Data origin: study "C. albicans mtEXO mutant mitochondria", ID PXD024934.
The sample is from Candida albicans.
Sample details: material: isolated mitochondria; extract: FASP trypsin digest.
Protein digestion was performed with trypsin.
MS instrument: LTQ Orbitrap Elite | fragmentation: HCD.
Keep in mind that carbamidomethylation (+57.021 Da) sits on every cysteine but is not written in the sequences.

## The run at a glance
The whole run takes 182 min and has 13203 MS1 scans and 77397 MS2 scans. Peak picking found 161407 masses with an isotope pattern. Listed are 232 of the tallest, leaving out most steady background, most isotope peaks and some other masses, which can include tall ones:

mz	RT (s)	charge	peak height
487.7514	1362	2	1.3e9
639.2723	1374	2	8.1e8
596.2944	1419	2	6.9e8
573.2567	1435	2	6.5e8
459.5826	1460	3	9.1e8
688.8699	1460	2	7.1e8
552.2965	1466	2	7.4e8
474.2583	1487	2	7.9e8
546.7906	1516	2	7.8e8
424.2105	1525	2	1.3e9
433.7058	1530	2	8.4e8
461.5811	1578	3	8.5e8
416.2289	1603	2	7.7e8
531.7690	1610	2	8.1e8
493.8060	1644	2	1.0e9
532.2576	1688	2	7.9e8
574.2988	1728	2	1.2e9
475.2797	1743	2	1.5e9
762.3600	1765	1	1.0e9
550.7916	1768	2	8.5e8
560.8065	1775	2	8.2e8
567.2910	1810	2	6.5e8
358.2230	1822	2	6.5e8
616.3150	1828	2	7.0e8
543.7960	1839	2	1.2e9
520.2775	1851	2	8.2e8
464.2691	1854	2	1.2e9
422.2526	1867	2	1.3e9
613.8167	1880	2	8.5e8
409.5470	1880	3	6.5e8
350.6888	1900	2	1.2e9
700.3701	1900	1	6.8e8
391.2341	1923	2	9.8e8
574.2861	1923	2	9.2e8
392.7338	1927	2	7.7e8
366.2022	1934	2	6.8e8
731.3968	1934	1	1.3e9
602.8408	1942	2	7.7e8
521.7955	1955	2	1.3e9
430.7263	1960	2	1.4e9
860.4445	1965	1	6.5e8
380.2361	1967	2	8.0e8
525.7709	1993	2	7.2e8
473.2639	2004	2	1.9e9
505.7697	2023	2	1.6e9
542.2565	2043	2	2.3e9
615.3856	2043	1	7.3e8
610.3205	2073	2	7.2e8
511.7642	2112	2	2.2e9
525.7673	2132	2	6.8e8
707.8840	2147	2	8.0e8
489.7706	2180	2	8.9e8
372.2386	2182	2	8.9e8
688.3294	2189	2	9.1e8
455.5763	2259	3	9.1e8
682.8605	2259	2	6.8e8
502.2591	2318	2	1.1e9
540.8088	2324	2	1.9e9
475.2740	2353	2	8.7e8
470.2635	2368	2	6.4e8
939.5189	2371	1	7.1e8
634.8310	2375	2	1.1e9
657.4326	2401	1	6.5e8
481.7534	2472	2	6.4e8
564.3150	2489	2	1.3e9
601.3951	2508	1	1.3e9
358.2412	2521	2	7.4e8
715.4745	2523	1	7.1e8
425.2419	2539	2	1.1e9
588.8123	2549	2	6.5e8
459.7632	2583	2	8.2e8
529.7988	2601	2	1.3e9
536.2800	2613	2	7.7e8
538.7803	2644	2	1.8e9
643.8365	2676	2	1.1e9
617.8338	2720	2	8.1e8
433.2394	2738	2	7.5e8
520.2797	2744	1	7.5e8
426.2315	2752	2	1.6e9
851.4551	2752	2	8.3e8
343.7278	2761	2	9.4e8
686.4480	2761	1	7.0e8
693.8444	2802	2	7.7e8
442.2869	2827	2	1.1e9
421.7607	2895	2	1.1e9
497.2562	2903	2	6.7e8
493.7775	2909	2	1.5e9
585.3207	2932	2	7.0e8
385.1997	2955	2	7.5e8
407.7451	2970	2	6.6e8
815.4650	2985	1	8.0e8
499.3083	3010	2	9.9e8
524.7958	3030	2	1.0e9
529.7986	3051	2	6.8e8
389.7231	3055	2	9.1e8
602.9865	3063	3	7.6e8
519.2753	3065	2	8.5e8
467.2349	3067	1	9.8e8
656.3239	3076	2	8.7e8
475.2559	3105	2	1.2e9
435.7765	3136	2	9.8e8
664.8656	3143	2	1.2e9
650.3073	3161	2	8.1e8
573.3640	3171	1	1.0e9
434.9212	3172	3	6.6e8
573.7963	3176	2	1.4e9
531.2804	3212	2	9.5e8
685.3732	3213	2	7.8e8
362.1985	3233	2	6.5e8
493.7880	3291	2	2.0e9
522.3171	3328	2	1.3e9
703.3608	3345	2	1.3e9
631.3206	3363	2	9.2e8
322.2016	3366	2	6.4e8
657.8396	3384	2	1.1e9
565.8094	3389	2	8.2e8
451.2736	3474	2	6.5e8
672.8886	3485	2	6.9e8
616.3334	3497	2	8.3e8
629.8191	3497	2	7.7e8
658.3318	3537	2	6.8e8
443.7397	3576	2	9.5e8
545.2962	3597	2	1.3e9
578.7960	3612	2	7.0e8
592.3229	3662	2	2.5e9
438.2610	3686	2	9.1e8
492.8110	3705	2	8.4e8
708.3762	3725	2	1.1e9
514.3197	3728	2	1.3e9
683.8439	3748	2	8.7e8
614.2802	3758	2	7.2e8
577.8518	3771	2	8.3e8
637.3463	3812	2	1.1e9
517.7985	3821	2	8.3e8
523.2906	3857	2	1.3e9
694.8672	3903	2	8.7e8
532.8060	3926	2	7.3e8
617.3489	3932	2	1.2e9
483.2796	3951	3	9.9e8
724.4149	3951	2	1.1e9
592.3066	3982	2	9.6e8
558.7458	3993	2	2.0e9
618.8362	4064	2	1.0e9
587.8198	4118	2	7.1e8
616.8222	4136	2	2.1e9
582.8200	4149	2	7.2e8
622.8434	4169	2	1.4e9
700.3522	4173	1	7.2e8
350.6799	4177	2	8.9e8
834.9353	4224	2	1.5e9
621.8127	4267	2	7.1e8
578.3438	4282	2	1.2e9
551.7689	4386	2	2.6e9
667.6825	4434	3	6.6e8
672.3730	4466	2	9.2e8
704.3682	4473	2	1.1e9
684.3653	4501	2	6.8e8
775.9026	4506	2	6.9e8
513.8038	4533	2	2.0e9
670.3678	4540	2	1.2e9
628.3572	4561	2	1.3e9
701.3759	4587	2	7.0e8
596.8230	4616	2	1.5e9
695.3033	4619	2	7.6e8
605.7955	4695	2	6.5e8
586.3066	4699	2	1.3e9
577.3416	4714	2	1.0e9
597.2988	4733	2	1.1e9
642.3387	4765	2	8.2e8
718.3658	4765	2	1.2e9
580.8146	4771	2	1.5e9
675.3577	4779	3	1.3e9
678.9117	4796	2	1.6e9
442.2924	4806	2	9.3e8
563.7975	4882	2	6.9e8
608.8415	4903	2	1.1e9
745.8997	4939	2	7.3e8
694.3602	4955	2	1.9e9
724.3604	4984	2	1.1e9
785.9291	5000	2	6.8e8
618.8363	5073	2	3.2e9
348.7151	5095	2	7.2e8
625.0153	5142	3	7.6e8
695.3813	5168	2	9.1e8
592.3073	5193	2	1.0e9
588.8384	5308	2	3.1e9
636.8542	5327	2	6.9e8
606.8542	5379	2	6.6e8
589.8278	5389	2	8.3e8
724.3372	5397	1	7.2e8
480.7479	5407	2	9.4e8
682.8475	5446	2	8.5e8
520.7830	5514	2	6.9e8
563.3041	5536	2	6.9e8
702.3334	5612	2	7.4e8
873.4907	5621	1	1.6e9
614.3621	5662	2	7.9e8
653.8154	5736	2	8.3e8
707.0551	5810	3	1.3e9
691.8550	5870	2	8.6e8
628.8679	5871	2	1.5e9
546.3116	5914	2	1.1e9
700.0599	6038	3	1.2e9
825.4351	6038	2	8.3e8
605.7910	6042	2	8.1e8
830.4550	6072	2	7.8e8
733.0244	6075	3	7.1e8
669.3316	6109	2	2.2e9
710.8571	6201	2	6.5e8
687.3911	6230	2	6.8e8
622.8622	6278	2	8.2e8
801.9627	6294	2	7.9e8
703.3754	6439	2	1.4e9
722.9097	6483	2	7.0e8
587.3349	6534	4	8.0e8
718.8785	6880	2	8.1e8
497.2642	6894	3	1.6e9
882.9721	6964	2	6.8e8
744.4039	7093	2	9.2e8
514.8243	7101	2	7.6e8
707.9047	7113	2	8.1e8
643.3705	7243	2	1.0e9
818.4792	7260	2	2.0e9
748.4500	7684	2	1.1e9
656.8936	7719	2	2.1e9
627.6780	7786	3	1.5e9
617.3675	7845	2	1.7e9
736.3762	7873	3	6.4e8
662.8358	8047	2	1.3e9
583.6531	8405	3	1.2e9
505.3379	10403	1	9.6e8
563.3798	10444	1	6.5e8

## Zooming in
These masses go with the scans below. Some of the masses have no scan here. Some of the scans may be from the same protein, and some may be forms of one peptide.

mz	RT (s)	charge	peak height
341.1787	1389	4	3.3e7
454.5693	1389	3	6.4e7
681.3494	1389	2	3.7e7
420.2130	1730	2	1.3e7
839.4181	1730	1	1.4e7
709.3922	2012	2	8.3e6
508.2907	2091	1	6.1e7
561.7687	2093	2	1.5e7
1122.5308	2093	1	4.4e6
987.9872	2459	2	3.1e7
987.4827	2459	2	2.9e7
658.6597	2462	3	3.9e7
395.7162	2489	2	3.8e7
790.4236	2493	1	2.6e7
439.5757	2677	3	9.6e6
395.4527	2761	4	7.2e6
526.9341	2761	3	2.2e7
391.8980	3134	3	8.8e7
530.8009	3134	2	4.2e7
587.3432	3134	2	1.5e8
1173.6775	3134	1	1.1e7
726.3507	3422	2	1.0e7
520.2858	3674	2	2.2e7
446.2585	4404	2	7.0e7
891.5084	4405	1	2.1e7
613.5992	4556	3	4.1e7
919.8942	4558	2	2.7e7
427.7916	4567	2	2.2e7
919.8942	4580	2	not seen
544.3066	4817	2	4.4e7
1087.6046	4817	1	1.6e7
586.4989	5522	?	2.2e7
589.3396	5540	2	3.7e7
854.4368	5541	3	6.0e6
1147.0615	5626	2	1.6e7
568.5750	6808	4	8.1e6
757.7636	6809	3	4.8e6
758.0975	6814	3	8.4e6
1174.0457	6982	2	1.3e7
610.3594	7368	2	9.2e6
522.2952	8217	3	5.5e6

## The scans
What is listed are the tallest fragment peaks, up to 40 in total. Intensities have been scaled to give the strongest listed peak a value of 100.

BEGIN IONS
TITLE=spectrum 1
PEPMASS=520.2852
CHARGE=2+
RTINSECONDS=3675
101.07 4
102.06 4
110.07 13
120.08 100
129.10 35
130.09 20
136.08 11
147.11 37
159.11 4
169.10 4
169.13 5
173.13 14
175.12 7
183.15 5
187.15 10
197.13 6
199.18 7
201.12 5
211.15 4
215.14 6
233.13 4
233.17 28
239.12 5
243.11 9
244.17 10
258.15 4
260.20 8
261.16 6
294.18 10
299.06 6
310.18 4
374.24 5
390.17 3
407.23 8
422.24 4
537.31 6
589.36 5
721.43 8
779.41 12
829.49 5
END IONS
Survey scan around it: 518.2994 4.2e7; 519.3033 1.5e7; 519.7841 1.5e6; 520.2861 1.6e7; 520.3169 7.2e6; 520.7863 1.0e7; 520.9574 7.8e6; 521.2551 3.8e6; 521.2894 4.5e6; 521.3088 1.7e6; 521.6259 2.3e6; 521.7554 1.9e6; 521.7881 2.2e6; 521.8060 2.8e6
Call: FLNQYNLK
Estimated confidence: 0.99
Source protein: Phosphatidate cytidylyltransferase, mitochondrial (PTH1, A0A1D8PND1)
What each peak is:
ion	m/z
Imm-F	120.08
y1	147.11
y1-H2O	129.10
a2	233.17
y1-NH3	130.09
y6	779.41
Imm-Y	136.08
int(NQ)	243.11
y2	260.20
y4	537.31
b2	261.16
y3	374.24
Imm-Q	101.07

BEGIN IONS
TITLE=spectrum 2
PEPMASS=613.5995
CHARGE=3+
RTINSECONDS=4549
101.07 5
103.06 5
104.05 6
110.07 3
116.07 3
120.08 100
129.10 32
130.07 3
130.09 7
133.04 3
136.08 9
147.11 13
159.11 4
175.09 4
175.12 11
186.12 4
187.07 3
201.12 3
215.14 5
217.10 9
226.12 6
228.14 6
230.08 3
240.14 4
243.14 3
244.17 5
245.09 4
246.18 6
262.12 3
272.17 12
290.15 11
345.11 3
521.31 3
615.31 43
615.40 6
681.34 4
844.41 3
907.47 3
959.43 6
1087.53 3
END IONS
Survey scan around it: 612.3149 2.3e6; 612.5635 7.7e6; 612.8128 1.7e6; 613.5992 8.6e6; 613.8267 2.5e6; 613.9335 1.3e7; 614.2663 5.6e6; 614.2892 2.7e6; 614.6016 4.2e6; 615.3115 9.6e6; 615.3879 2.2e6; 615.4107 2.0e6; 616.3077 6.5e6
Call: FNDDMEKDYCFQVK
Estimated confidence: 0.99
Source protein: Glucose-signaling factor 2 (CAALFM_C100210CA, A0A1D8PC56)
What each peak is:
ion	m/z
Imm-F	120.08
y1-H2O	129.10
y1	147.11
Imm-Y	136.08
y1-NH3	130.09
int(QV)	228.14
y2	246.18
Imm-M	104.05
y7	959.43
Imm-Q	101.07
b2-NH3	245.09
y5	681.34
b2	262.12
Imm-C(cam)	133.04
y6	844.41
int(NDD)	345.11
y4	521.31
int(ND)	230.08
y8	1087.53

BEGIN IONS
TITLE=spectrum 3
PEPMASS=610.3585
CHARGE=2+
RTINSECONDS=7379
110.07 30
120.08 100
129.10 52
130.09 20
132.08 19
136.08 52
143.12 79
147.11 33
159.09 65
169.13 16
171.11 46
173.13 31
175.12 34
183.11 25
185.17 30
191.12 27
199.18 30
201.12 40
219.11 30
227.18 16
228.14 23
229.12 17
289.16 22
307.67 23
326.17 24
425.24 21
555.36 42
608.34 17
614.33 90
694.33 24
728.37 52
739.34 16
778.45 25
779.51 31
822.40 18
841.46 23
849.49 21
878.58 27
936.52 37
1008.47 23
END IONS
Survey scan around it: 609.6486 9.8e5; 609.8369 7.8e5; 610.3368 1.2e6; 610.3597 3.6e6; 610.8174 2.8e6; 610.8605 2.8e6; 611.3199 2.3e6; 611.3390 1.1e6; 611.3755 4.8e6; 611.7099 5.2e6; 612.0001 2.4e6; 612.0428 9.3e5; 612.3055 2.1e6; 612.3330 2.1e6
Call: GLLSAGLFNSIK
Estimated confidence: 0.99
Source protein: Phosphatidate cytidylyltransferase, mitochondrial (PTH1, A0A1D8PND1)
What each peak is:
ion	m/z
Imm-F	120.08
a2	143.12
y1-H2O	129.10
b2	171.11
y9	936.52
y1	147.11
y7	778.45
y8	849.49
y8(2+)	425.24
y1-NH3	130.09
y5	608.34

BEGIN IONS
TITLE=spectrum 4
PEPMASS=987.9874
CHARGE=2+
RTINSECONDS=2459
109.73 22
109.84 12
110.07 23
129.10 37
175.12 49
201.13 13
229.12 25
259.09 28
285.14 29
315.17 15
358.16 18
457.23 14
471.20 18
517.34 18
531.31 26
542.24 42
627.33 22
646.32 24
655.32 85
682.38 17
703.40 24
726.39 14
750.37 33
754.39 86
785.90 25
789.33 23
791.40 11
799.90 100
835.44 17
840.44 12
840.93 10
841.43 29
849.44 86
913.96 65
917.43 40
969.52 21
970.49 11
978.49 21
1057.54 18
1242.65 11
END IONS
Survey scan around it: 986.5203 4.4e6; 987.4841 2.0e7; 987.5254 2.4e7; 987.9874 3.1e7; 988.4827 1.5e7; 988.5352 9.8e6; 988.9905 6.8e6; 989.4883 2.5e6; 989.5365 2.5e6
Call: KGETDEEKPKVEEVVEE via the M+1 peak
Estimated confidence: 0.90
Source protein: Glucose-signaling factor 2 (CAALFM_C100210CA, A0A1D8PC56)
What each peak is:
ion	m/z
b14(2+)	799.90
b15(2+)	849.44
b16(2+)	913.96
b8	917.43
b13(2+)	750.37
b15-NH3(2+) iso1	841.43
y2-H2O	259.09
int(VE)	229.12
b7	789.33
p-H2O(2+)	978.49
y3-H2O	358.16
y9	1057.54
int(PKVEEV)	682.38
b3	315.17
y4-H2O	457.23
int(VE-CO)	201.13
b15-H2O(2+)	840.44
b15-NH3(2+)	840.93

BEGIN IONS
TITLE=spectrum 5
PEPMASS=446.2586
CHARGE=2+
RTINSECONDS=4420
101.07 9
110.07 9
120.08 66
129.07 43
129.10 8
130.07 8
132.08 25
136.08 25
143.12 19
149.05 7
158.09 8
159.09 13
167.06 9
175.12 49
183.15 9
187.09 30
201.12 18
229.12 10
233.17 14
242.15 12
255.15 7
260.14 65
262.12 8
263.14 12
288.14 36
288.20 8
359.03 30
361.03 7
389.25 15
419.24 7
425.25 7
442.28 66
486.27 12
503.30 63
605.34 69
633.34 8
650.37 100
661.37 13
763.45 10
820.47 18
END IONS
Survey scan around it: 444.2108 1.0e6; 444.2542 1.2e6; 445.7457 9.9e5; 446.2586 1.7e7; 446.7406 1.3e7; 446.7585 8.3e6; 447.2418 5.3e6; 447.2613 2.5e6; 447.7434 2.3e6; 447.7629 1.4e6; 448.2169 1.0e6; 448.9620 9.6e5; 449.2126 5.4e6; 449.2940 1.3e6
Call: AGLFNTLR
Estimated confidence: 0.99
Source protein: Glucose-signaling factor 2 (CAALFM_C100210CA, A0A1D8PC56)
What each peak is:
ion	m/z
y5	650.37
Imm-F	120.08
y4	503.30
y1	175.12
b2	129.07
y7	820.47
y3	389.25
y4-NH3	486.27
b3	242.15
y6	763.45
a2	101.07
int(FN)	262.12
y1-NH3	158.09
y5-NH3	633.34
y2	288.20

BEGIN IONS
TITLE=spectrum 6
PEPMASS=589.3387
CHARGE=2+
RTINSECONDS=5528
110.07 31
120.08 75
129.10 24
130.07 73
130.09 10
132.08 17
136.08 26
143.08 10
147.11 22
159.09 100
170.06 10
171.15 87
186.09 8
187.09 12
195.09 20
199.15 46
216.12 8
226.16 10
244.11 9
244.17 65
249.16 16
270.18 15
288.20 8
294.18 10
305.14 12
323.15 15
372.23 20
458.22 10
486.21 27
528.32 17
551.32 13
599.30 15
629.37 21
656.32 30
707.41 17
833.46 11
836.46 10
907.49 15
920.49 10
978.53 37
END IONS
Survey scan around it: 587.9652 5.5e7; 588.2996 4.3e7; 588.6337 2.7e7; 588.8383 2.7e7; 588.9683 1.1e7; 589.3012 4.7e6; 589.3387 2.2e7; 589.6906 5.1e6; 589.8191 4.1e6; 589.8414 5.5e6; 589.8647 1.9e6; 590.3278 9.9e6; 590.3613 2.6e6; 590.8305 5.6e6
Call: VVAAEGVGSLFK via the M+1 peak
Estimated confidence: 0.90
Source protein: ADP/ATP translocase (PET9, Q5A516)
What each peak is:
ion	m/z
a2	171.15
Imm-F	120.08
b2	199.15
y10	978.53
y1-H2O	129.10
y1	147.11
y7	707.41
b3	270.18
y9	907.49
y5	551.32
y2	294.18
y8	836.46
y1-NH3	130.09
Looks chimeric with: HGQYLGWSGFTGVGAPK [z=3] - b2 195.09, y2 244.17, b3 323.15, y4 372.23, b4 486.21, y6 528.32, b5 599.30, y7 629.37, b6 656.32, y9 833.46, y10 920.49

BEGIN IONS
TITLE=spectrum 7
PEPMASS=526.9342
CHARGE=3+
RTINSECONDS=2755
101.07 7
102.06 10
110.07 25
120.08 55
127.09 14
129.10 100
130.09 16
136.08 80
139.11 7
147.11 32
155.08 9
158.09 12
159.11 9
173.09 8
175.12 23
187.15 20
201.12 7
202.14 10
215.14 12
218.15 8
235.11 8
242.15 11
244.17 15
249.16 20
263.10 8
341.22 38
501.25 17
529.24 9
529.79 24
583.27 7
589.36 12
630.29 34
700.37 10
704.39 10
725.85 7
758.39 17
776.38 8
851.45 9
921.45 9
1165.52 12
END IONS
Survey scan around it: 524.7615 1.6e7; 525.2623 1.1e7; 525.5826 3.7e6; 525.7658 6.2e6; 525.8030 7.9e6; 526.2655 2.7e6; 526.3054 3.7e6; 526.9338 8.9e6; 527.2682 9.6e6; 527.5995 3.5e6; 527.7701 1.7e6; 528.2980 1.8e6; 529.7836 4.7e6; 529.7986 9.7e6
Call: KATIDEYKEYYR
Estimated confidence: 0.99
Source protein: Glucose-signaling factor 2 (CAALFM_C100210CA, A0A1D8PC56)
What each peak is:
ion	m/z
Imm-Y	136.08
y4	630.29
y1	175.12
y5	758.39
y3	501.25
y8	1165.52
y1-NH3	158.09
Imm-E	102.06
y6	921.45
y11(2+)	725.85
y8(2+)	583.27

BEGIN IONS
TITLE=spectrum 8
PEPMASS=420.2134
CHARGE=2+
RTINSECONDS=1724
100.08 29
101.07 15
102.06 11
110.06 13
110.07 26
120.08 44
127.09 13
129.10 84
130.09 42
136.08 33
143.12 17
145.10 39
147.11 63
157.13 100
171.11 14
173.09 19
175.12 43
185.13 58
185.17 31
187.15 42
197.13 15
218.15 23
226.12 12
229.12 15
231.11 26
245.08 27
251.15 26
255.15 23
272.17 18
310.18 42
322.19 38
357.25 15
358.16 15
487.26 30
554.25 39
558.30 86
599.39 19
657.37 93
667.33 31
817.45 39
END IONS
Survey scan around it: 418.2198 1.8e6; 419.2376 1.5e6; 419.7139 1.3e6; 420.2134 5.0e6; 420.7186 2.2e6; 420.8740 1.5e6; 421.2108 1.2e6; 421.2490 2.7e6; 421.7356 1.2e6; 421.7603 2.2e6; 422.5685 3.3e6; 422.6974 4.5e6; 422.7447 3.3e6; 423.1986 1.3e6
Call: ATIDEYK
Estimated confidence: 0.95
Source protein: Glucose-signaling factor 2 (CAALFM_C100210CA, A0A1D8PC56)
What each peak is:
ion	m/z
y1-H2O	129.10
y1	147.11
y1-NH3	130.09
y2	310.18
a2	145.10
y4	554.25
Imm-Y	136.08
y5	667.33
b2	173.09
int(IDE)	358.16
Imm-E	102.06

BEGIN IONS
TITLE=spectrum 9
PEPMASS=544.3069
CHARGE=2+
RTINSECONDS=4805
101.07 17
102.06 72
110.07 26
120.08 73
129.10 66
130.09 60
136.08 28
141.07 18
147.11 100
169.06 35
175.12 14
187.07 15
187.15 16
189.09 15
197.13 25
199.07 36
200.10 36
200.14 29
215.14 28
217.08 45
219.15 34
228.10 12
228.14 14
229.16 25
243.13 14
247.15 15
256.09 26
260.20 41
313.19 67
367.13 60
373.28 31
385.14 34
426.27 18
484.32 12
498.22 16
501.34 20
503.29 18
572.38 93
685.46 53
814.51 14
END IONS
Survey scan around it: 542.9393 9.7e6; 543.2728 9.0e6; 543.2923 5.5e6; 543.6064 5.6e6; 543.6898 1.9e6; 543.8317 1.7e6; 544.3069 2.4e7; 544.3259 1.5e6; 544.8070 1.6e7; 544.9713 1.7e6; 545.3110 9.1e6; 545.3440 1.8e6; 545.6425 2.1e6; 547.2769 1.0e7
Call: EGSELAQLIK
Estimated confidence: 0.99
Source protein: Glucose-signaling factor 2 (CAALFM_C100210CA, A0A1D8PC56)
What each peak is:
ion	m/z
y1	147.11
y5	572.38
a1	102.06
int(LAQ)	313.19
y1-H2O	129.10
y1-NH3	130.09
y6	685.46
int(SE)	217.08
y2	260.20
int(SE-H2O)	199.07
int(AQ)	200.10
b2-H2O	169.06
b4-H2O	385.14
y3	373.28
int(EL-CO)	215.14
b3-H2O	256.09
y4	501.34
int(LAQL)	426.27
Imm-Q	101.07
b5-H2O	498.22
b2	187.07
int(SE-CO)	189.09
y7	814.51
int(EL)	243.13
y4-NH3	484.32

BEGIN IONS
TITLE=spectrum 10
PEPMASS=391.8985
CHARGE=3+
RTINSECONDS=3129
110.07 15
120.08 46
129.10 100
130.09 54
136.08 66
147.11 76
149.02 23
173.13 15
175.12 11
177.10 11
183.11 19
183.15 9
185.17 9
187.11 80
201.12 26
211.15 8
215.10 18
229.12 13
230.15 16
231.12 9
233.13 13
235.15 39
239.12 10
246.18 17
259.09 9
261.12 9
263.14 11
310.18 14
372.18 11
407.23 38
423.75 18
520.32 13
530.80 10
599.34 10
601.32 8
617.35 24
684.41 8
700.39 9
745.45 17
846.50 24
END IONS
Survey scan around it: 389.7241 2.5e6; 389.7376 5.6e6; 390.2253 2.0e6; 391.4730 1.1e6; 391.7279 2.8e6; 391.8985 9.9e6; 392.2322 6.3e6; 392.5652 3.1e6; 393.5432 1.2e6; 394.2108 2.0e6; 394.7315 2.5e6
Call: LDVTKEELVK
Estimated confidence: 0.99
Source protein: Glucose-signaling factor 2 (CAALFM_C100210CA, A0A1D8PC56)
What each peak is:
ion	m/z
y1-H2O	129.10
y1	147.11
y1-NH3	130.09
a2	201.12
y5	617.35
y7	846.50
y7(2+)	423.75
y2	246.18
y6	745.45
b3-H2O	310.18
b2	229.12
int(EEL)	372.18
y9(2+)	530.80
y5-H2O	599.34

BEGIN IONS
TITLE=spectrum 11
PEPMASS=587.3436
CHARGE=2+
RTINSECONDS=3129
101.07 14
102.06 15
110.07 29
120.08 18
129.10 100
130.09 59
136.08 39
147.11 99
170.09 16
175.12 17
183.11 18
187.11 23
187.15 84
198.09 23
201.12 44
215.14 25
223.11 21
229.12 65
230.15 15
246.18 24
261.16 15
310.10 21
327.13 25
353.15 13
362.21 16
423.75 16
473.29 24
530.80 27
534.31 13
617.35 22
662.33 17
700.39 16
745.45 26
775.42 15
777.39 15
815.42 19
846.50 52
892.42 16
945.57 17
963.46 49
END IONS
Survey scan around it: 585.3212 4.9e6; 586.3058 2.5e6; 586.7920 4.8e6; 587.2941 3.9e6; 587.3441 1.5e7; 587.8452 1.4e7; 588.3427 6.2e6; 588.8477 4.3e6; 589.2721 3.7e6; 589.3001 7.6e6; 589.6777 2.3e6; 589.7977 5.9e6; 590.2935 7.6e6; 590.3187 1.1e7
The same neutral mass as scan 10, at another charge and at about the same time. Recurring here: that scan's b2, y1, y2, y5, y6, y7, y7(2+) and y9(2+).
Call: LDVTKEELVK
Estimated confidence: 0.99
Source protein: Glucose-signaling factor 2 (CAALFM_C100210CA, A0A1D8PC56)
What each peak is:
ion	m/z
y1-H2O	129.10
y1	147.11
b2	229.12
y1-NH3	130.09
y7	846.50
a2	201.12
y9(2+)	530.80
y6	745.45
y8(2+)	473.29
y2	246.18
y5	617.35
b7	815.42
y8	945.57
y7(2+)	423.75
int(TK)	230.15
Imm-E	102.06

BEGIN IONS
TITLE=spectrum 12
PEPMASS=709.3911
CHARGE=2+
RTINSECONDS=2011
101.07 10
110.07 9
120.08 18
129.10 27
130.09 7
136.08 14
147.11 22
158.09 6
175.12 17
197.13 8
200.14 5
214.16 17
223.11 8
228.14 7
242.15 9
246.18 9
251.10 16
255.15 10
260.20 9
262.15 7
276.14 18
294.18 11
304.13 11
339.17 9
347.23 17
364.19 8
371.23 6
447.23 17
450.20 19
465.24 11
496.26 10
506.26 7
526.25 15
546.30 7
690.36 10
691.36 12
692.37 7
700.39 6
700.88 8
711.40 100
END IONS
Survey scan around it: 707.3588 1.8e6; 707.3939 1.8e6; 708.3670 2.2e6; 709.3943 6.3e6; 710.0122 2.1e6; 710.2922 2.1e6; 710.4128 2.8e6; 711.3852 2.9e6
Call: QIVEDAKKPDFK
Estimated confidence: 0.90
Source protein: Glucose-signaling factor 2 (CAALFM_C100210CA, A0A1D8PC56)
What each peak is:
ion	m/z
y1-H2O	129.10
y1	147.11
Imm-F	120.08
a2	214.16
y2	294.18
a1	101.07
b2	242.15
p-NH3(2+)	700.88
y4	506.26
y1-NH3	130.09
p-H2O(2+)	700.39

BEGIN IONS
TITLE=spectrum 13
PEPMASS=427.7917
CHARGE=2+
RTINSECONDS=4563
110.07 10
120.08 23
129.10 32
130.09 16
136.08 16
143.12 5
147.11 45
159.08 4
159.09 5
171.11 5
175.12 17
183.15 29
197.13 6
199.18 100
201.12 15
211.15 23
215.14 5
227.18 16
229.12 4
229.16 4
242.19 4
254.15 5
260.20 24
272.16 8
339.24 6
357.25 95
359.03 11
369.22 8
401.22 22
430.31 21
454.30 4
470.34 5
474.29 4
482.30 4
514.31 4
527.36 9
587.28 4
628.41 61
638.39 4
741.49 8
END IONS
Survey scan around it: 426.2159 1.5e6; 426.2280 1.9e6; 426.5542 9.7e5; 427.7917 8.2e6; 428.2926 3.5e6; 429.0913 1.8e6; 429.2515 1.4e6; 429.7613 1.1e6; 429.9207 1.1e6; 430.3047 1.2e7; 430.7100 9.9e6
Call: LITGLPLK
Estimated confidence: 0.99
Source protein: Phosphatidate cytidylyltransferase, mitochondrial (PTH1, A0A1D8PND1)
What each peak is:
ion	m/z
a2	199.18
y3	357.25
y6	628.41
y1	147.11
y1-H2O	129.10
int(LP-CO)	183.15
y2	260.20
int(LP)	211.15
y1-NH3	130.09
b2	227.18
y5	527.36
int(TGLP)	369.22
y7	741.49
int(ITG)	272.16
y3-H2O	339.24
int(IT-H2O)	197.13
int(IT)	215.14
int(GL)	171.11
int(GL-CO)	143.12
y4	470.34
int(ITG-H2O)	254.15
y2-H2O	242.19
int(TG)	159.08

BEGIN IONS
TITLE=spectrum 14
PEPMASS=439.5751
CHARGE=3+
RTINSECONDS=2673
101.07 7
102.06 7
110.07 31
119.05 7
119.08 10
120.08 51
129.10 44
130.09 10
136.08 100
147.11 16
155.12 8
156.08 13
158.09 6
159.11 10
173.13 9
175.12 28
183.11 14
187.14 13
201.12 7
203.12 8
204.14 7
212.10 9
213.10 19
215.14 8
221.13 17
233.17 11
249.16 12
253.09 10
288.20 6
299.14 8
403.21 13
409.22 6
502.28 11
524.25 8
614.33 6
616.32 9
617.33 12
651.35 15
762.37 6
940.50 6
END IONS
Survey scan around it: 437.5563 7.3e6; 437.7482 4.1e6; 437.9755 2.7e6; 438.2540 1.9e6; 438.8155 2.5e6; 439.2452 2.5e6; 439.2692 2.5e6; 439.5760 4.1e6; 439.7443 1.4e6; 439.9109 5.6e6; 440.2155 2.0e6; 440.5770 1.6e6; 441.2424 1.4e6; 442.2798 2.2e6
Call: TFKPNLNVNNR
Estimated confidence: 0.99
Source protein: Phosphatidate cytidylyltransferase, mitochondrial (PTH1, A0A1D8PND1)
What each peak is:
ion	m/z
Imm-F	120.08
y1	175.12
a2	221.13
y3	403.21
y4	502.28
y5	616.32
y8	940.50
y1-NH3	158.09

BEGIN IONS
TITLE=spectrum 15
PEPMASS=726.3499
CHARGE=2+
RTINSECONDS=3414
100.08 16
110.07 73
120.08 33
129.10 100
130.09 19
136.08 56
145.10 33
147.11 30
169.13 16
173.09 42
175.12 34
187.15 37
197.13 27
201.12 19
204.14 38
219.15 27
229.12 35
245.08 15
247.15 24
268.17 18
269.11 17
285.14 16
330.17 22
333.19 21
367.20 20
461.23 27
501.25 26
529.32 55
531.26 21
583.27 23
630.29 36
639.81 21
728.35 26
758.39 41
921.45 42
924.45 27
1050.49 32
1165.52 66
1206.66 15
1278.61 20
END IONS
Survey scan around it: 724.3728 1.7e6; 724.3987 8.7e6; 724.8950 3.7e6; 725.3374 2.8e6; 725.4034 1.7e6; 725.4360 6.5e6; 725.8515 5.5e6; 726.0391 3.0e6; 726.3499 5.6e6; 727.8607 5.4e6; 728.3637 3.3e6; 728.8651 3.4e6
Call: ATIDEYKEYYR via the M+1 peak
Estimated confidence: 0.99
Source protein: Glucose-signaling factor 2 (CAALFM_C100210CA, A0A1D8PC56)
What each peak is:
ion	m/z
y8	1165.52
Imm-Y	136.08
y6	921.45
b2	173.09
y5	758.39
y4	630.29
int(ID)	229.12
y1	175.12
a2	145.10
y7	1050.49
y6(2+)	461.23
y3	501.25
y8(2+)	583.27
int(TID)	330.17
y9(2+)	639.81
y9	1278.61
int(ID-CO)	201.12
b3-H2O	268.17
int(DE)	245.08

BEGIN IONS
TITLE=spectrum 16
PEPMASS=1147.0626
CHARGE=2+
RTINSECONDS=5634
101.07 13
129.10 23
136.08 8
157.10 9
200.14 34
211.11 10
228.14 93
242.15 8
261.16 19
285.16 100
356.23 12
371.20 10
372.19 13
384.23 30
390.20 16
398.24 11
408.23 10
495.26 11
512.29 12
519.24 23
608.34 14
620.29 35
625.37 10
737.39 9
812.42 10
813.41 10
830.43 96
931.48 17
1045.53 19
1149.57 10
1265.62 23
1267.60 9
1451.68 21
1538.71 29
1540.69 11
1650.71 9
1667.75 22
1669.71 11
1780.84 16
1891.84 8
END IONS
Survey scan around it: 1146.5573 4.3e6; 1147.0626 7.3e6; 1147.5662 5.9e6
Call: NLGVQLESGEGYNTPLTEENK via the M+1 peak
Estimated confidence: 0.99
Source protein: Glucose-signaling factor 2 (CAALFM_C100210CA, A0A1D8PC56)
What each peak is:
ion	m/z
b3	285.16
y7	830.43
b2	228.14
y5	620.29
a2	200.14
b4	384.23
y14	1538.71
y11	1265.62
y1-H2O	129.10
y4	519.24
y15	1667.75
y13	1451.68
y2	261.16
y9	1045.53
y8	931.48
y16	1780.84
y3	390.20
b6-NH3	608.34
y3-H2O	372.19
Imm-Q	101.07
b5	512.29
a4	356.23
int(LGVQ)	398.24
b5-NH3	495.26
b2-NH3	211.11
int(QLE)	371.20
y7-NH3	813.41
y7-H2O	812.42
b6	625.37
b7-NH3	737.39
y15-NH3	1650.71
int(GV)	157.10
Imm-Y	136.08
int(QL)	242.15

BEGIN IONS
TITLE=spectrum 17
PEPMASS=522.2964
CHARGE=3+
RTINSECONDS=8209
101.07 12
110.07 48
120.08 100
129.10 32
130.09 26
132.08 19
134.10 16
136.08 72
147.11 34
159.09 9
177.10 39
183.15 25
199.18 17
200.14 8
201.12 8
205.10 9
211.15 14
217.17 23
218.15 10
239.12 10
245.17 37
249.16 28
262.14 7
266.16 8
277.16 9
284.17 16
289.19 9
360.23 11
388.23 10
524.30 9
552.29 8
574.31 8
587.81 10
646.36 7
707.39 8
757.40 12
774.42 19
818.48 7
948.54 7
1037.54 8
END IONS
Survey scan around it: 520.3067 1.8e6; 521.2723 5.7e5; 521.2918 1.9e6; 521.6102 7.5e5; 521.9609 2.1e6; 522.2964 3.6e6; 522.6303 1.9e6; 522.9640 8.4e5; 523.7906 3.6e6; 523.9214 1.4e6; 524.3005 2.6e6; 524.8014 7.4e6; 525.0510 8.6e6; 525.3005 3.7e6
Call: LYEPILQYFIHK via the M+1 peak
Estimated confidence: 0.80
Source protein: Phosphatidate cytidylyltransferase, mitochondrial (PTH1, A0A1D8PND1), if the peptide is right
What each peak is:
ion	m/z
Imm-F	120.08
Imm-Y	136.08
Imm-H	110.07
y1	147.11
y1-H2O	129.10
a2	249.16
y1-NH3	130.09
int(PI-CO)	183.15
y2	284.17
int(PI)	211.15
Imm-Q	101.07
b2	277.16
y2-H2O	266.16
int(LQYF)	552.29
y5	707.39
y7	948.54

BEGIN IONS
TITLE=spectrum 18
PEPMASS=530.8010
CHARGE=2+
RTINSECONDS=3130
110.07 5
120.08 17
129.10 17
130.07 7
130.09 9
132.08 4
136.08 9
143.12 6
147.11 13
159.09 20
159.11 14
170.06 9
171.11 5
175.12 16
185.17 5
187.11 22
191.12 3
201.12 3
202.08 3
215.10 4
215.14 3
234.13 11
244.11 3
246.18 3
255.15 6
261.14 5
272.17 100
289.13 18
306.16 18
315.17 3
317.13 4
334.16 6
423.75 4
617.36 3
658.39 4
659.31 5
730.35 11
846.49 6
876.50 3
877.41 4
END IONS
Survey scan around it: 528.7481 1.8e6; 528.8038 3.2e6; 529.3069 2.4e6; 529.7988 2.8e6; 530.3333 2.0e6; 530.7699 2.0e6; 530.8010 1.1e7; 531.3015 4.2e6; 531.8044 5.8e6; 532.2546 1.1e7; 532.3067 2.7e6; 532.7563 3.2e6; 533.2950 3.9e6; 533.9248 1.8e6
Relative to scan 11, the neutral mass is about 113.09 Da lighter. The two peak together, so the shorter may have broken off the longer in the ion source. The peaks in common include scan 11's y1, y2, y5, y7 and y7(2+).
Call: DVTKEELVK
Estimated confidence: 0.70
Source protein: Glucose-signaling factor 2 (CAALFM_C100210CA, A0A1D8PC56), if the peptide is right
What each peak is:
ion	m/z
a2	187.11
y1-H2O	129.10
y1	147.11
y1-NH3	130.09
y7	846.49
b2	215.10
y7(2+)	423.75
y5	617.36
y2	246.18

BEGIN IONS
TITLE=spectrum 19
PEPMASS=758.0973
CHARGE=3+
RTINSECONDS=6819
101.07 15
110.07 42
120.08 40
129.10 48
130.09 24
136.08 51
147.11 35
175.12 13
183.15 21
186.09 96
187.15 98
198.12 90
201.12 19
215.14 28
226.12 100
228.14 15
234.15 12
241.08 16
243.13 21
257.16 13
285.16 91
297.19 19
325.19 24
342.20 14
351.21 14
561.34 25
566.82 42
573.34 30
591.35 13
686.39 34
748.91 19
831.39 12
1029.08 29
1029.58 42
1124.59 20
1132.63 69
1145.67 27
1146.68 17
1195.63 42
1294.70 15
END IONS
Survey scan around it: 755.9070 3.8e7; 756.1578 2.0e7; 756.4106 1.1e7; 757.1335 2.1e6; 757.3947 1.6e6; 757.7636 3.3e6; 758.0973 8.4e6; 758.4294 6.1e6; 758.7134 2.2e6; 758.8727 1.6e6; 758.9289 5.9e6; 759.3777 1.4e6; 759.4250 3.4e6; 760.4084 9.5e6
Call: TLPISLRPSVFYHAQPIGFK via the M+1 peak
Estimated confidence: 0.60
Source protein: Glucose-signaling factor 2 (CAALFM_C100210CA, A0A1D8PC56), if the peptide is right
What each peak is:
ion	m/z
a2	187.15
Imm-Y	136.08
y1-H2O	129.10
Imm-H	110.07
y18(2+) iso1	1029.58
Imm-F	120.08
y1	147.11
y18(3+)	686.39
y18(2+)	1029.08
b2	215.14
y5	561.34
y1-NH3	130.09
Imm-Q	101.07
y3	351.21

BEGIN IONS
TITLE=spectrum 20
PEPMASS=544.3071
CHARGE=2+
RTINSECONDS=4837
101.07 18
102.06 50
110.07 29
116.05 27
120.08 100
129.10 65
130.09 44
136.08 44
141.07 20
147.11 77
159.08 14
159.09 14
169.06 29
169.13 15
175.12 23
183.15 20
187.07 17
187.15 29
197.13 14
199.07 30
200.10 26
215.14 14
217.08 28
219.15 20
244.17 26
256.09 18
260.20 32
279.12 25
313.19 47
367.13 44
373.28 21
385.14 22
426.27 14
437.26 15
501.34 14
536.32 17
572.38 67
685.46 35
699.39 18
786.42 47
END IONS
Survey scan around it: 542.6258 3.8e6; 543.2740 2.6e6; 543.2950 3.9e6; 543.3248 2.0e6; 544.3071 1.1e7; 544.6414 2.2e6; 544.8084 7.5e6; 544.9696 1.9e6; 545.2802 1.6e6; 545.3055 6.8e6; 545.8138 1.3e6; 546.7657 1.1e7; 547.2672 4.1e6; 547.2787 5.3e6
Same precursor as scan 9. Shared peaks include that scan's b2, y1, y2, y3, y4, y5 and y6.
Call: EGSELAQLIK
Estimated confidence: 0.99
Source protein: Glucose-signaling factor 2 (CAALFM_C100210CA, A0A1D8PC56)
What each peak is:
ion	m/z
y1	147.11
y5	572.38
y1-H2O	129.10
a1	102.06
int(LAQ)	313.19
y1-NH3	130.09
y6	685.46
y2	260.20
b2-H2O	169.06
b4-H2O	385.14
y3	373.28
b3-H2O	256.09
Imm-Q	101.07
b2	187.07
int(LAQL)	426.27
y4	501.34
a2	159.08

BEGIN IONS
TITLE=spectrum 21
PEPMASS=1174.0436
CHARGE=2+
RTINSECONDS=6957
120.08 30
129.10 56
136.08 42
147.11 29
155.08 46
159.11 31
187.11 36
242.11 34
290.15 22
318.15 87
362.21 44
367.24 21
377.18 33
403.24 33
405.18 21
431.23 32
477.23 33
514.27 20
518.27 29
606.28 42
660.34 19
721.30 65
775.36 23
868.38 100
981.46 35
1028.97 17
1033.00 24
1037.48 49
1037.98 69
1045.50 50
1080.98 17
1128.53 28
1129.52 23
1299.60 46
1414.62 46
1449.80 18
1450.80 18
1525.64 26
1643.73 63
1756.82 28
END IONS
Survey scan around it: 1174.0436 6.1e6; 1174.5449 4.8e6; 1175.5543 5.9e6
Call: SVSPGYLTQDGNFIFDEDSQK
Estimated confidence: 0.99
Source protein: Glucose-signaling factor 2 (CAALFM_C100210CA, A0A1D8PC56)
What each peak is:
ion	m/z
y7	868.38
int(PGY)	318.15
y18(2+) iso1	1037.98
y6	721.30
y14	1643.73
y1-H2O	129.10
y18(2+)	1037.48
int(PG)	155.08
y12	1414.62
y11	1299.60
y3	362.21
y5	606.28
Imm-Y	136.08
b2	187.11
y8	981.46
int(SPG)	242.11
y4	477.23
int(PGYL)	431.23
a2	159.11
Imm-F	120.08
y1	147.11
y9	1128.53
y15	1756.82
int(SPGY)	405.18
int(PGYLTQ)	660.34
y18-NH3(2+)	1028.97

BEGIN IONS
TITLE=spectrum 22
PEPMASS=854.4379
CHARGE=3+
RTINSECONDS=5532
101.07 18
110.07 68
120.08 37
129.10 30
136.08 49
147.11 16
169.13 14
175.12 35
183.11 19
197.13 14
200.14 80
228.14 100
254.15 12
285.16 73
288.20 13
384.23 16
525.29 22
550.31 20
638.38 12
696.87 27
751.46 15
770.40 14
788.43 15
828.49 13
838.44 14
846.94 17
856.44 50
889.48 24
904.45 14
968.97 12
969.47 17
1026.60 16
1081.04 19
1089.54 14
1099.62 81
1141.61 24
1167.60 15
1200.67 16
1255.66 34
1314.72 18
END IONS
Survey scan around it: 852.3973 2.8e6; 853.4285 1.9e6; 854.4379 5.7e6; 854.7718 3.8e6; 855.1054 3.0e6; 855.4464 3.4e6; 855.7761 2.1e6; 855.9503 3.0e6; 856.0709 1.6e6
Call: NLGVQLESGEGYNTPLTEENKLR
Estimated confidence: 0.99
Source protein: Glucose-signaling factor 2 (CAALFM_C100210CA, A0A1D8PC56)
What each peak is:
ion	m/z
b2	228.14
y9	1099.62
a2	200.14
b3	285.16
Imm-Y	136.08
y1	175.12
y7	889.48
y9(2+)	550.31
y19-NH3(2+)	1081.04
y11	1314.72
Imm-Q	101.07
y17(2+) iso1	969.47
y10	1200.67
b4	384.23
y6	788.43
y21(2+)	1167.60
y19(2+)	1089.54
y16(2+)	904.45
y2	288.20
y17(2+)	968.97

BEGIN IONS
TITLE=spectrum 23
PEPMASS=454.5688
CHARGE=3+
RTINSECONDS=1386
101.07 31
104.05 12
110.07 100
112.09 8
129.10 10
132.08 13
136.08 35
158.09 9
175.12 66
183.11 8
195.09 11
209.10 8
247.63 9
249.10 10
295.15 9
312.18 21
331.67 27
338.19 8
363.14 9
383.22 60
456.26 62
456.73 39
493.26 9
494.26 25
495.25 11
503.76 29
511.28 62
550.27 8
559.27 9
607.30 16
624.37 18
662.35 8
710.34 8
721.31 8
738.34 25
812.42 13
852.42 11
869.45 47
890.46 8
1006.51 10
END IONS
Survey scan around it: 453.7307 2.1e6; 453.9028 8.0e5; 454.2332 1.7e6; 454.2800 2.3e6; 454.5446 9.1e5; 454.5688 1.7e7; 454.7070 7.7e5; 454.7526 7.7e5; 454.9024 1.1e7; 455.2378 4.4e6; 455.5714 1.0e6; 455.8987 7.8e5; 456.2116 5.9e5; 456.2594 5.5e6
Call: INQHGGMIQAHR
Estimated confidence: 0.99
Source protein: Glucose-signaling factor 2 (CAALFM_C100210CA, A0A1D8PC56)
What each peak is:
ion	m/z
Imm-H	110.07
y1	175.12
y4	511.28
y3	383.22
y8	869.45
Imm-Q	101.07
y9(2+)	503.76
y4-NH3	494.26
b7	738.34
y2	312.18
y5	624.37
b6	607.30
y7	812.42
Imm-M	104.05
int(HG)	195.09
y8-NH3	852.42
y9	1006.51
y4-NH3(2+)	247.63
y2-NH3	295.15
y1-NH3	158.09
y10-NH3(2+)	559.27
y4-H2O	493.26
Imm-R-NH3	112.09
b5	550.27
int(AH)	209.10
a7	710.34
b3-H2O	338.19
b7-NH3	721.31

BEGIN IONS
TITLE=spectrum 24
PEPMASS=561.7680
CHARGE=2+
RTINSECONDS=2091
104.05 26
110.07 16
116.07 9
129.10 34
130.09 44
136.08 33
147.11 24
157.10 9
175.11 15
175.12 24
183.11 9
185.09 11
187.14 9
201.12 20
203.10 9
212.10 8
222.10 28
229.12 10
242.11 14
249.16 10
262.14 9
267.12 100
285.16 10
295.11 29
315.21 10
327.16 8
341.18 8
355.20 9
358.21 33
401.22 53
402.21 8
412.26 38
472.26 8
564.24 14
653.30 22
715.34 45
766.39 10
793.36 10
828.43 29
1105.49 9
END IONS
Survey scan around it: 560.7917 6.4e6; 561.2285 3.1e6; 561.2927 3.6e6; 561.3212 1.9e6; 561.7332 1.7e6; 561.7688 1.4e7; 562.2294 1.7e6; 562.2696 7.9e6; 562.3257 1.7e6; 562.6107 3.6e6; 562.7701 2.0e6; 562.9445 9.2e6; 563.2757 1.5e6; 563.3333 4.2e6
Call: MYIGGENPNK
Estimated confidence: 0.99
Source protein: Phosphatidate cytidylyltransferase, mitochondrial (PTH1, A0A1D8PND1)
What each peak is:
ion	m/z
a2	267.12
y7	715.34
y1-NH3	130.09
y1-H2O	129.10
y3	358.21
Imm-Y	136.08
y8	828.43
b2	295.11
Imm-M	104.05
y1	147.11
y4	472.26
y3-NH3	341.18
int(NP)	212.10

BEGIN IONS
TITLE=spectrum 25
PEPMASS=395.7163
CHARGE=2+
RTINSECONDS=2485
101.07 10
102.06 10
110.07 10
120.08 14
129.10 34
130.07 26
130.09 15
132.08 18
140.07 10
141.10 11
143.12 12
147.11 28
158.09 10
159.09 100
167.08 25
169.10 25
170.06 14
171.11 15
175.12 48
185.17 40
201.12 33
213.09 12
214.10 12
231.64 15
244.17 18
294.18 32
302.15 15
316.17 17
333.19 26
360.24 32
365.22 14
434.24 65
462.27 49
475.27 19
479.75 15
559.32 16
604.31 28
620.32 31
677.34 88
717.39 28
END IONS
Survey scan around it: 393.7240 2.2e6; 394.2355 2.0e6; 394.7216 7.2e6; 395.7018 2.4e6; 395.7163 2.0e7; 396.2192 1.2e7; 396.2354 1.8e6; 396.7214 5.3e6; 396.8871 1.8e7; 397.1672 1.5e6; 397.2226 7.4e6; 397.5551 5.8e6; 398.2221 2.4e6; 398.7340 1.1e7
Call: LGWTGTR
Estimated confidence: 0.99
Source protein: Glucose-signaling factor 2 (CAALFM_C100210CA, A0A1D8PC56)
What each peak is:
ion	m/z
Imm-W	159.09
y6	677.34
y4	434.24
y1	175.12
y5	620.32
y3	333.19
y3-NH3	316.17
y5-NH3(2+)	302.15
b2	171.11
a2	143.12
y1-NH3	158.09

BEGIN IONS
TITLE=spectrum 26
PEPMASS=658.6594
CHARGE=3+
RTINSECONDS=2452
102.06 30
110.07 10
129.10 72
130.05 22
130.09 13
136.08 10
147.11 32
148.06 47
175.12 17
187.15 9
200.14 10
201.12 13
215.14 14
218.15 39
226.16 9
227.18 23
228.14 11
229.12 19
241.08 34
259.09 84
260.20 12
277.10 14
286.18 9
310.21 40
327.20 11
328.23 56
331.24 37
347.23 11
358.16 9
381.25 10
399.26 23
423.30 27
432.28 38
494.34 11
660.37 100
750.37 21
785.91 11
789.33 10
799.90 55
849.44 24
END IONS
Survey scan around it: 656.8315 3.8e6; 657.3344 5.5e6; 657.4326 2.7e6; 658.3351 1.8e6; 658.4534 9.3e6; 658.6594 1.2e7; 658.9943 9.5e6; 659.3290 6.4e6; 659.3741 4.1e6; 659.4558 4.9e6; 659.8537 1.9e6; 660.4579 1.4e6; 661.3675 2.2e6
Call: KGETDEEKPKVEEVVEE
Estimated confidence: 0.90
Source protein: Glucose-signaling factor 2 (CAALFM_C100210CA, A0A1D8PC56)
What each peak is:
ion	m/z
y2-H2O	259.09
b14(2+)	799.90
y1	148.06
Imm-E	102.06
b15(2+)	849.44
y1-H2O	130.05
b13(2+)	750.37
y2	277.10
b7	789.33
y3-H2O	358.16

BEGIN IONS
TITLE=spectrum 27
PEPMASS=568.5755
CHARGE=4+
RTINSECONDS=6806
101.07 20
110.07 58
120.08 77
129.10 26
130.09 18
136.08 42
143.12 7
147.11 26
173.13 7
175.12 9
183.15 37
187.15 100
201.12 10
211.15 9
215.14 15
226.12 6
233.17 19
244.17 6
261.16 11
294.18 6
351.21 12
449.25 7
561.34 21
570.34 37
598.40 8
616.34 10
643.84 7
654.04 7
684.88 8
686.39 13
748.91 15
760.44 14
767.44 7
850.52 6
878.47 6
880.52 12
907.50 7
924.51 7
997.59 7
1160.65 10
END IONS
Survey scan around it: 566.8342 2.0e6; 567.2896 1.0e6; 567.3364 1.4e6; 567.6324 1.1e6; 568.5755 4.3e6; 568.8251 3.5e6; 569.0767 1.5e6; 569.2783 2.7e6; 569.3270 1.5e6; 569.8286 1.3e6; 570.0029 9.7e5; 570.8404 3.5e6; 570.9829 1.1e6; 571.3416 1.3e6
Call: TLPISLRPSVFYHAQPIGFK
Estimated confidence: 0.90
Source protein: Glucose-signaling factor 2 (CAALFM_C100210CA, A0A1D8PC56)
What each peak is:
ion	m/z
a2	187.15
Imm-F	120.08
Imm-H	110.07
Imm-Y	136.08
int(LP-CO)	183.15
y1	147.11
y1-H2O	129.10
y5	561.34
Imm-Q	101.07
y1-NH3	130.09
b2	215.14
y7	760.44
y18(3+)	686.39
y3	351.21
y16(3+)	616.34
int(IS)	201.12
int(LP)	211.15
y17(3+)	654.04
y8(2+)	449.25
int(IS-CO)	173.13
y2	294.18
int(QP)	226.12

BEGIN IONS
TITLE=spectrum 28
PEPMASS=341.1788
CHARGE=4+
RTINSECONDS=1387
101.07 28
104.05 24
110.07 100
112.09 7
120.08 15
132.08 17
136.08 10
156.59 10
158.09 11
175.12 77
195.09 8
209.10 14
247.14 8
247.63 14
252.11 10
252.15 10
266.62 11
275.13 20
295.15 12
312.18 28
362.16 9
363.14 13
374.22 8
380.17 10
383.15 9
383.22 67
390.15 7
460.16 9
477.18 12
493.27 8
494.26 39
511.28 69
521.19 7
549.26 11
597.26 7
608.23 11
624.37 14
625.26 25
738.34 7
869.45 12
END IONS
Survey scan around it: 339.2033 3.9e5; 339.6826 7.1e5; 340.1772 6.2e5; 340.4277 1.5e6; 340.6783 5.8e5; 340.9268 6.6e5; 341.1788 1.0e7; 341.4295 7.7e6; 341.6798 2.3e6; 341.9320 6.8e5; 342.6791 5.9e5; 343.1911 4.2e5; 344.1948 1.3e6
Same neutral mass as scan 23, in a different charge state and at about the same time. Shared peaks include scan 23's b7, y1, y2, y3, y4, y5 and y8.
Call: INQHGGMIQAHR
Estimated confidence: 0.99
Source protein: Glucose-signaling factor 2 (CAALFM_C100210CA, A0A1D8PC56)
What each peak is:
ion	m/z
Imm-H	110.07
y1	175.12
y4	511.28
y3	383.22
y2	312.18
Imm-Q	101.07
Imm-M	104.05
int(AH)	209.10
y4-NH3(2+)	247.63
y5	624.37
y2-NH3	295.15
y8	869.45
y1-NH3	158.09
int(NQH)	380.17
y2(2+)	156.59
int(HGG)	252.11
int(HGGM)	383.15
int(HG)	195.09
y4-H2O	493.27
Imm-R-NH3	112.09
b7	738.34

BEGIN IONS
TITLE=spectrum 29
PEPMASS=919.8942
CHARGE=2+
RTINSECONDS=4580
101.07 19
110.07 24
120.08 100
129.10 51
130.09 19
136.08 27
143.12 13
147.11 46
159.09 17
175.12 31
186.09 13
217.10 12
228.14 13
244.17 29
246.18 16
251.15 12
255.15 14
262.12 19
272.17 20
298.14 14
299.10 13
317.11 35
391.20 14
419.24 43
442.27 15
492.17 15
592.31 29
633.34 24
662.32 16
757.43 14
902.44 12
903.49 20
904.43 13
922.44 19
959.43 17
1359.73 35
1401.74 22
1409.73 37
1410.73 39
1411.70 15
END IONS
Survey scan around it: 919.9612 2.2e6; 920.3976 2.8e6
The same neutral mass as scan 2, at another charge. Recurring here: scan 2's b2, y1, y2 and y7.
Call: FNDDMEKDYCFQVK
Estimated confidence: 0.90
Source protein: Glucose-signaling factor 2 (CAALFM_C100210CA, A0A1D8PC56)
What each peak is:
ion	m/z
Imm-F	120.08
y1-H2O	129.10
y1	147.11
Imm-Y	136.08
b2	262.12
Imm-Q	101.07
y1-NH3	130.09
y7	959.43
y2	246.18
b4	492.17

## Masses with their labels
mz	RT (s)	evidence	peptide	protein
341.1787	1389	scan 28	INQHGGMIQAHR	Glucose-signaling factor 2 (A0A1D8PC56)
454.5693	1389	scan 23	INQHGGMIQAHR	Glucose-signaling factor 2 (A0A1D8PC56)
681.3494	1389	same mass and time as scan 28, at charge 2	INQHGGMIQAHR	Glucose-signaling factor 2 (A0A1D8PC56)
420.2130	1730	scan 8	ATIDEYK	Glucose-signaling factor 2 (A0A1D8PC56)
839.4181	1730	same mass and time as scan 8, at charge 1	ATIDEYK	Glucose-signaling factor 2 (A0A1D8PC56)
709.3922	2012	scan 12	QIVEDAKKPDFK	Glucose-signaling factor 2 (A0A1D8PC56)
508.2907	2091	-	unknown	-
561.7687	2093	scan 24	MYIGGENPNK	PTH1
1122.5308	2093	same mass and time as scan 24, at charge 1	MYIGGENPNK	PTH1
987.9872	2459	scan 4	KGETDEEKPKVEEVVEE via the M+1 peak	Glucose-signaling factor 2 (A0A1D8PC56)
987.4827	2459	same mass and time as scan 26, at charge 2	KGETDEEKPKVEEVVEE	Glucose-signaling factor 2 (A0A1D8PC56)
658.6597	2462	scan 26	KGETDEEKPKVEEVVEE	Glucose-signaling factor 2 (A0A1D8PC56)
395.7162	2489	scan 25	LGWTGTR	Glucose-signaling factor 2 (A0A1D8PC56)
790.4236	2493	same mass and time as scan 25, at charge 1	LGWTGTR	Glucose-signaling factor 2 (A0A1D8PC56)
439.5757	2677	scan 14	TFKPNLNVNNR	PTH1
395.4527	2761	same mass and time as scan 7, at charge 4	KATIDEYKEYYR	Glucose-signaling factor 2 (A0A1D8PC56)
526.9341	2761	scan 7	KATIDEYKEYYR	Glucose-signaling factor 2 (A0A1D8PC56)
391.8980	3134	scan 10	LDVTKEELVK	Glucose-signaling factor 2 (A0A1D8PC56)
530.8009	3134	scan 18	DVTKEELVK (uncertain)	Glucose-signaling factor 2 (A0A1D8PC56), if the peptide is right
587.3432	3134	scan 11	LDVTKEELVK	Glucose-signaling factor 2 (A0A1D8PC56)
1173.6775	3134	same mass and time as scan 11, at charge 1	LDVTKEELVK	Glucose-signaling factor 2 (A0A1D8PC56)
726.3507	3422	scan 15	ATIDEYKEYYR via the M+1 peak	Glucose-signaling factor 2 (A0A1D8PC56)
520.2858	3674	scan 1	FLNQYNLK	PTH1
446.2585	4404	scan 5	AGLFNTLR	Glucose-signaling factor 2 (A0A1D8PC56)
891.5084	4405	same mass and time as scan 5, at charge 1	AGLFNTLR	Glucose-signaling factor 2 (A0A1D8PC56)
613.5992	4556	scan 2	FNDDMEKDYCFQVK	Glucose-signaling factor 2 (A0A1D8PC56)
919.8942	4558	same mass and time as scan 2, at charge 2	FNDDMEKDYCFQVK	Glucose-signaling factor 2 (A0A1D8PC56)
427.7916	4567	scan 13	LITGLPLK	PTH1
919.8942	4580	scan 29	FNDDMEKDYCFQVK	Glucose-signaling factor 2 (A0A1D8PC56)
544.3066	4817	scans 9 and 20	EGSELAQLIK	Glucose-signaling factor 2 (A0A1D8PC56)
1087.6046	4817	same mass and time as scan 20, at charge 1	EGSELAQLIK	Glucose-signaling factor 2 (A0A1D8PC56)
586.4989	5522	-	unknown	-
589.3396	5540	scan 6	VVAAEGVGSLFK via the M+1 peak	PET9
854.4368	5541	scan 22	NLGVQLESGEGYNTPLTEENKLR	Glucose-signaling factor 2 (A0A1D8PC56)
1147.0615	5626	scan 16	NLGVQLESGEGYNTPLTEENK via the M+1 peak	Glucose-signaling factor 2 (A0A1D8PC56)
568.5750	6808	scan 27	TLPISLRPSVFYHAQPIGFK	Glucose-signaling factor 2 (A0A1D8PC56)
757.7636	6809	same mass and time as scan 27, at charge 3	TLPISLRPSVFYHAQPIGFK	Glucose-signaling factor 2 (A0A1D8PC56)
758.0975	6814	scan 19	TLPISLRPSVFYHAQPIGFK via the M+1 peak (uncertain)	Glucose-signaling factor 2 (A0A1D8PC56), if the peptide is right
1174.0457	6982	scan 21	SVSPGYLTQDGNFIFDEDSQK	Glucose-signaling factor 2 (A0A1D8PC56)
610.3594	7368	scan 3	GLLSAGLFNSIK	PTH1
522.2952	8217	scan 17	LYEPILQYFIHK via the M+1 peak (uncertain)	PTH1, if the peptide is right

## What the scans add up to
- Scans 1, 3, 13, 14 and 24: 5 peptides of Phosphatidate cytidylyltransferase, mitochondrial (PTH1, A0A1D8PND1). These scans cover residues 281-288, 329-338, 378-388, 391-398 and 444-455 of its 469 residues. Scan 17 may belong here too.
- Scans 2, 4, 5, 7, 8, 9, 10, 11, 12, 15, 16, 20, 21, 22, 23, 25, 26, 27, 28 and 29: 15 peptides of Glucose-signaling factor 2 (CAALFM_C100210CA, A0A1D8PC56). These scans cover residues 23-36, 50-69, 71-91, 225-253, 257-299, 303-314, 337-346 and 368-384 of its 384 residues. Scans 18 and 19 may belong here too.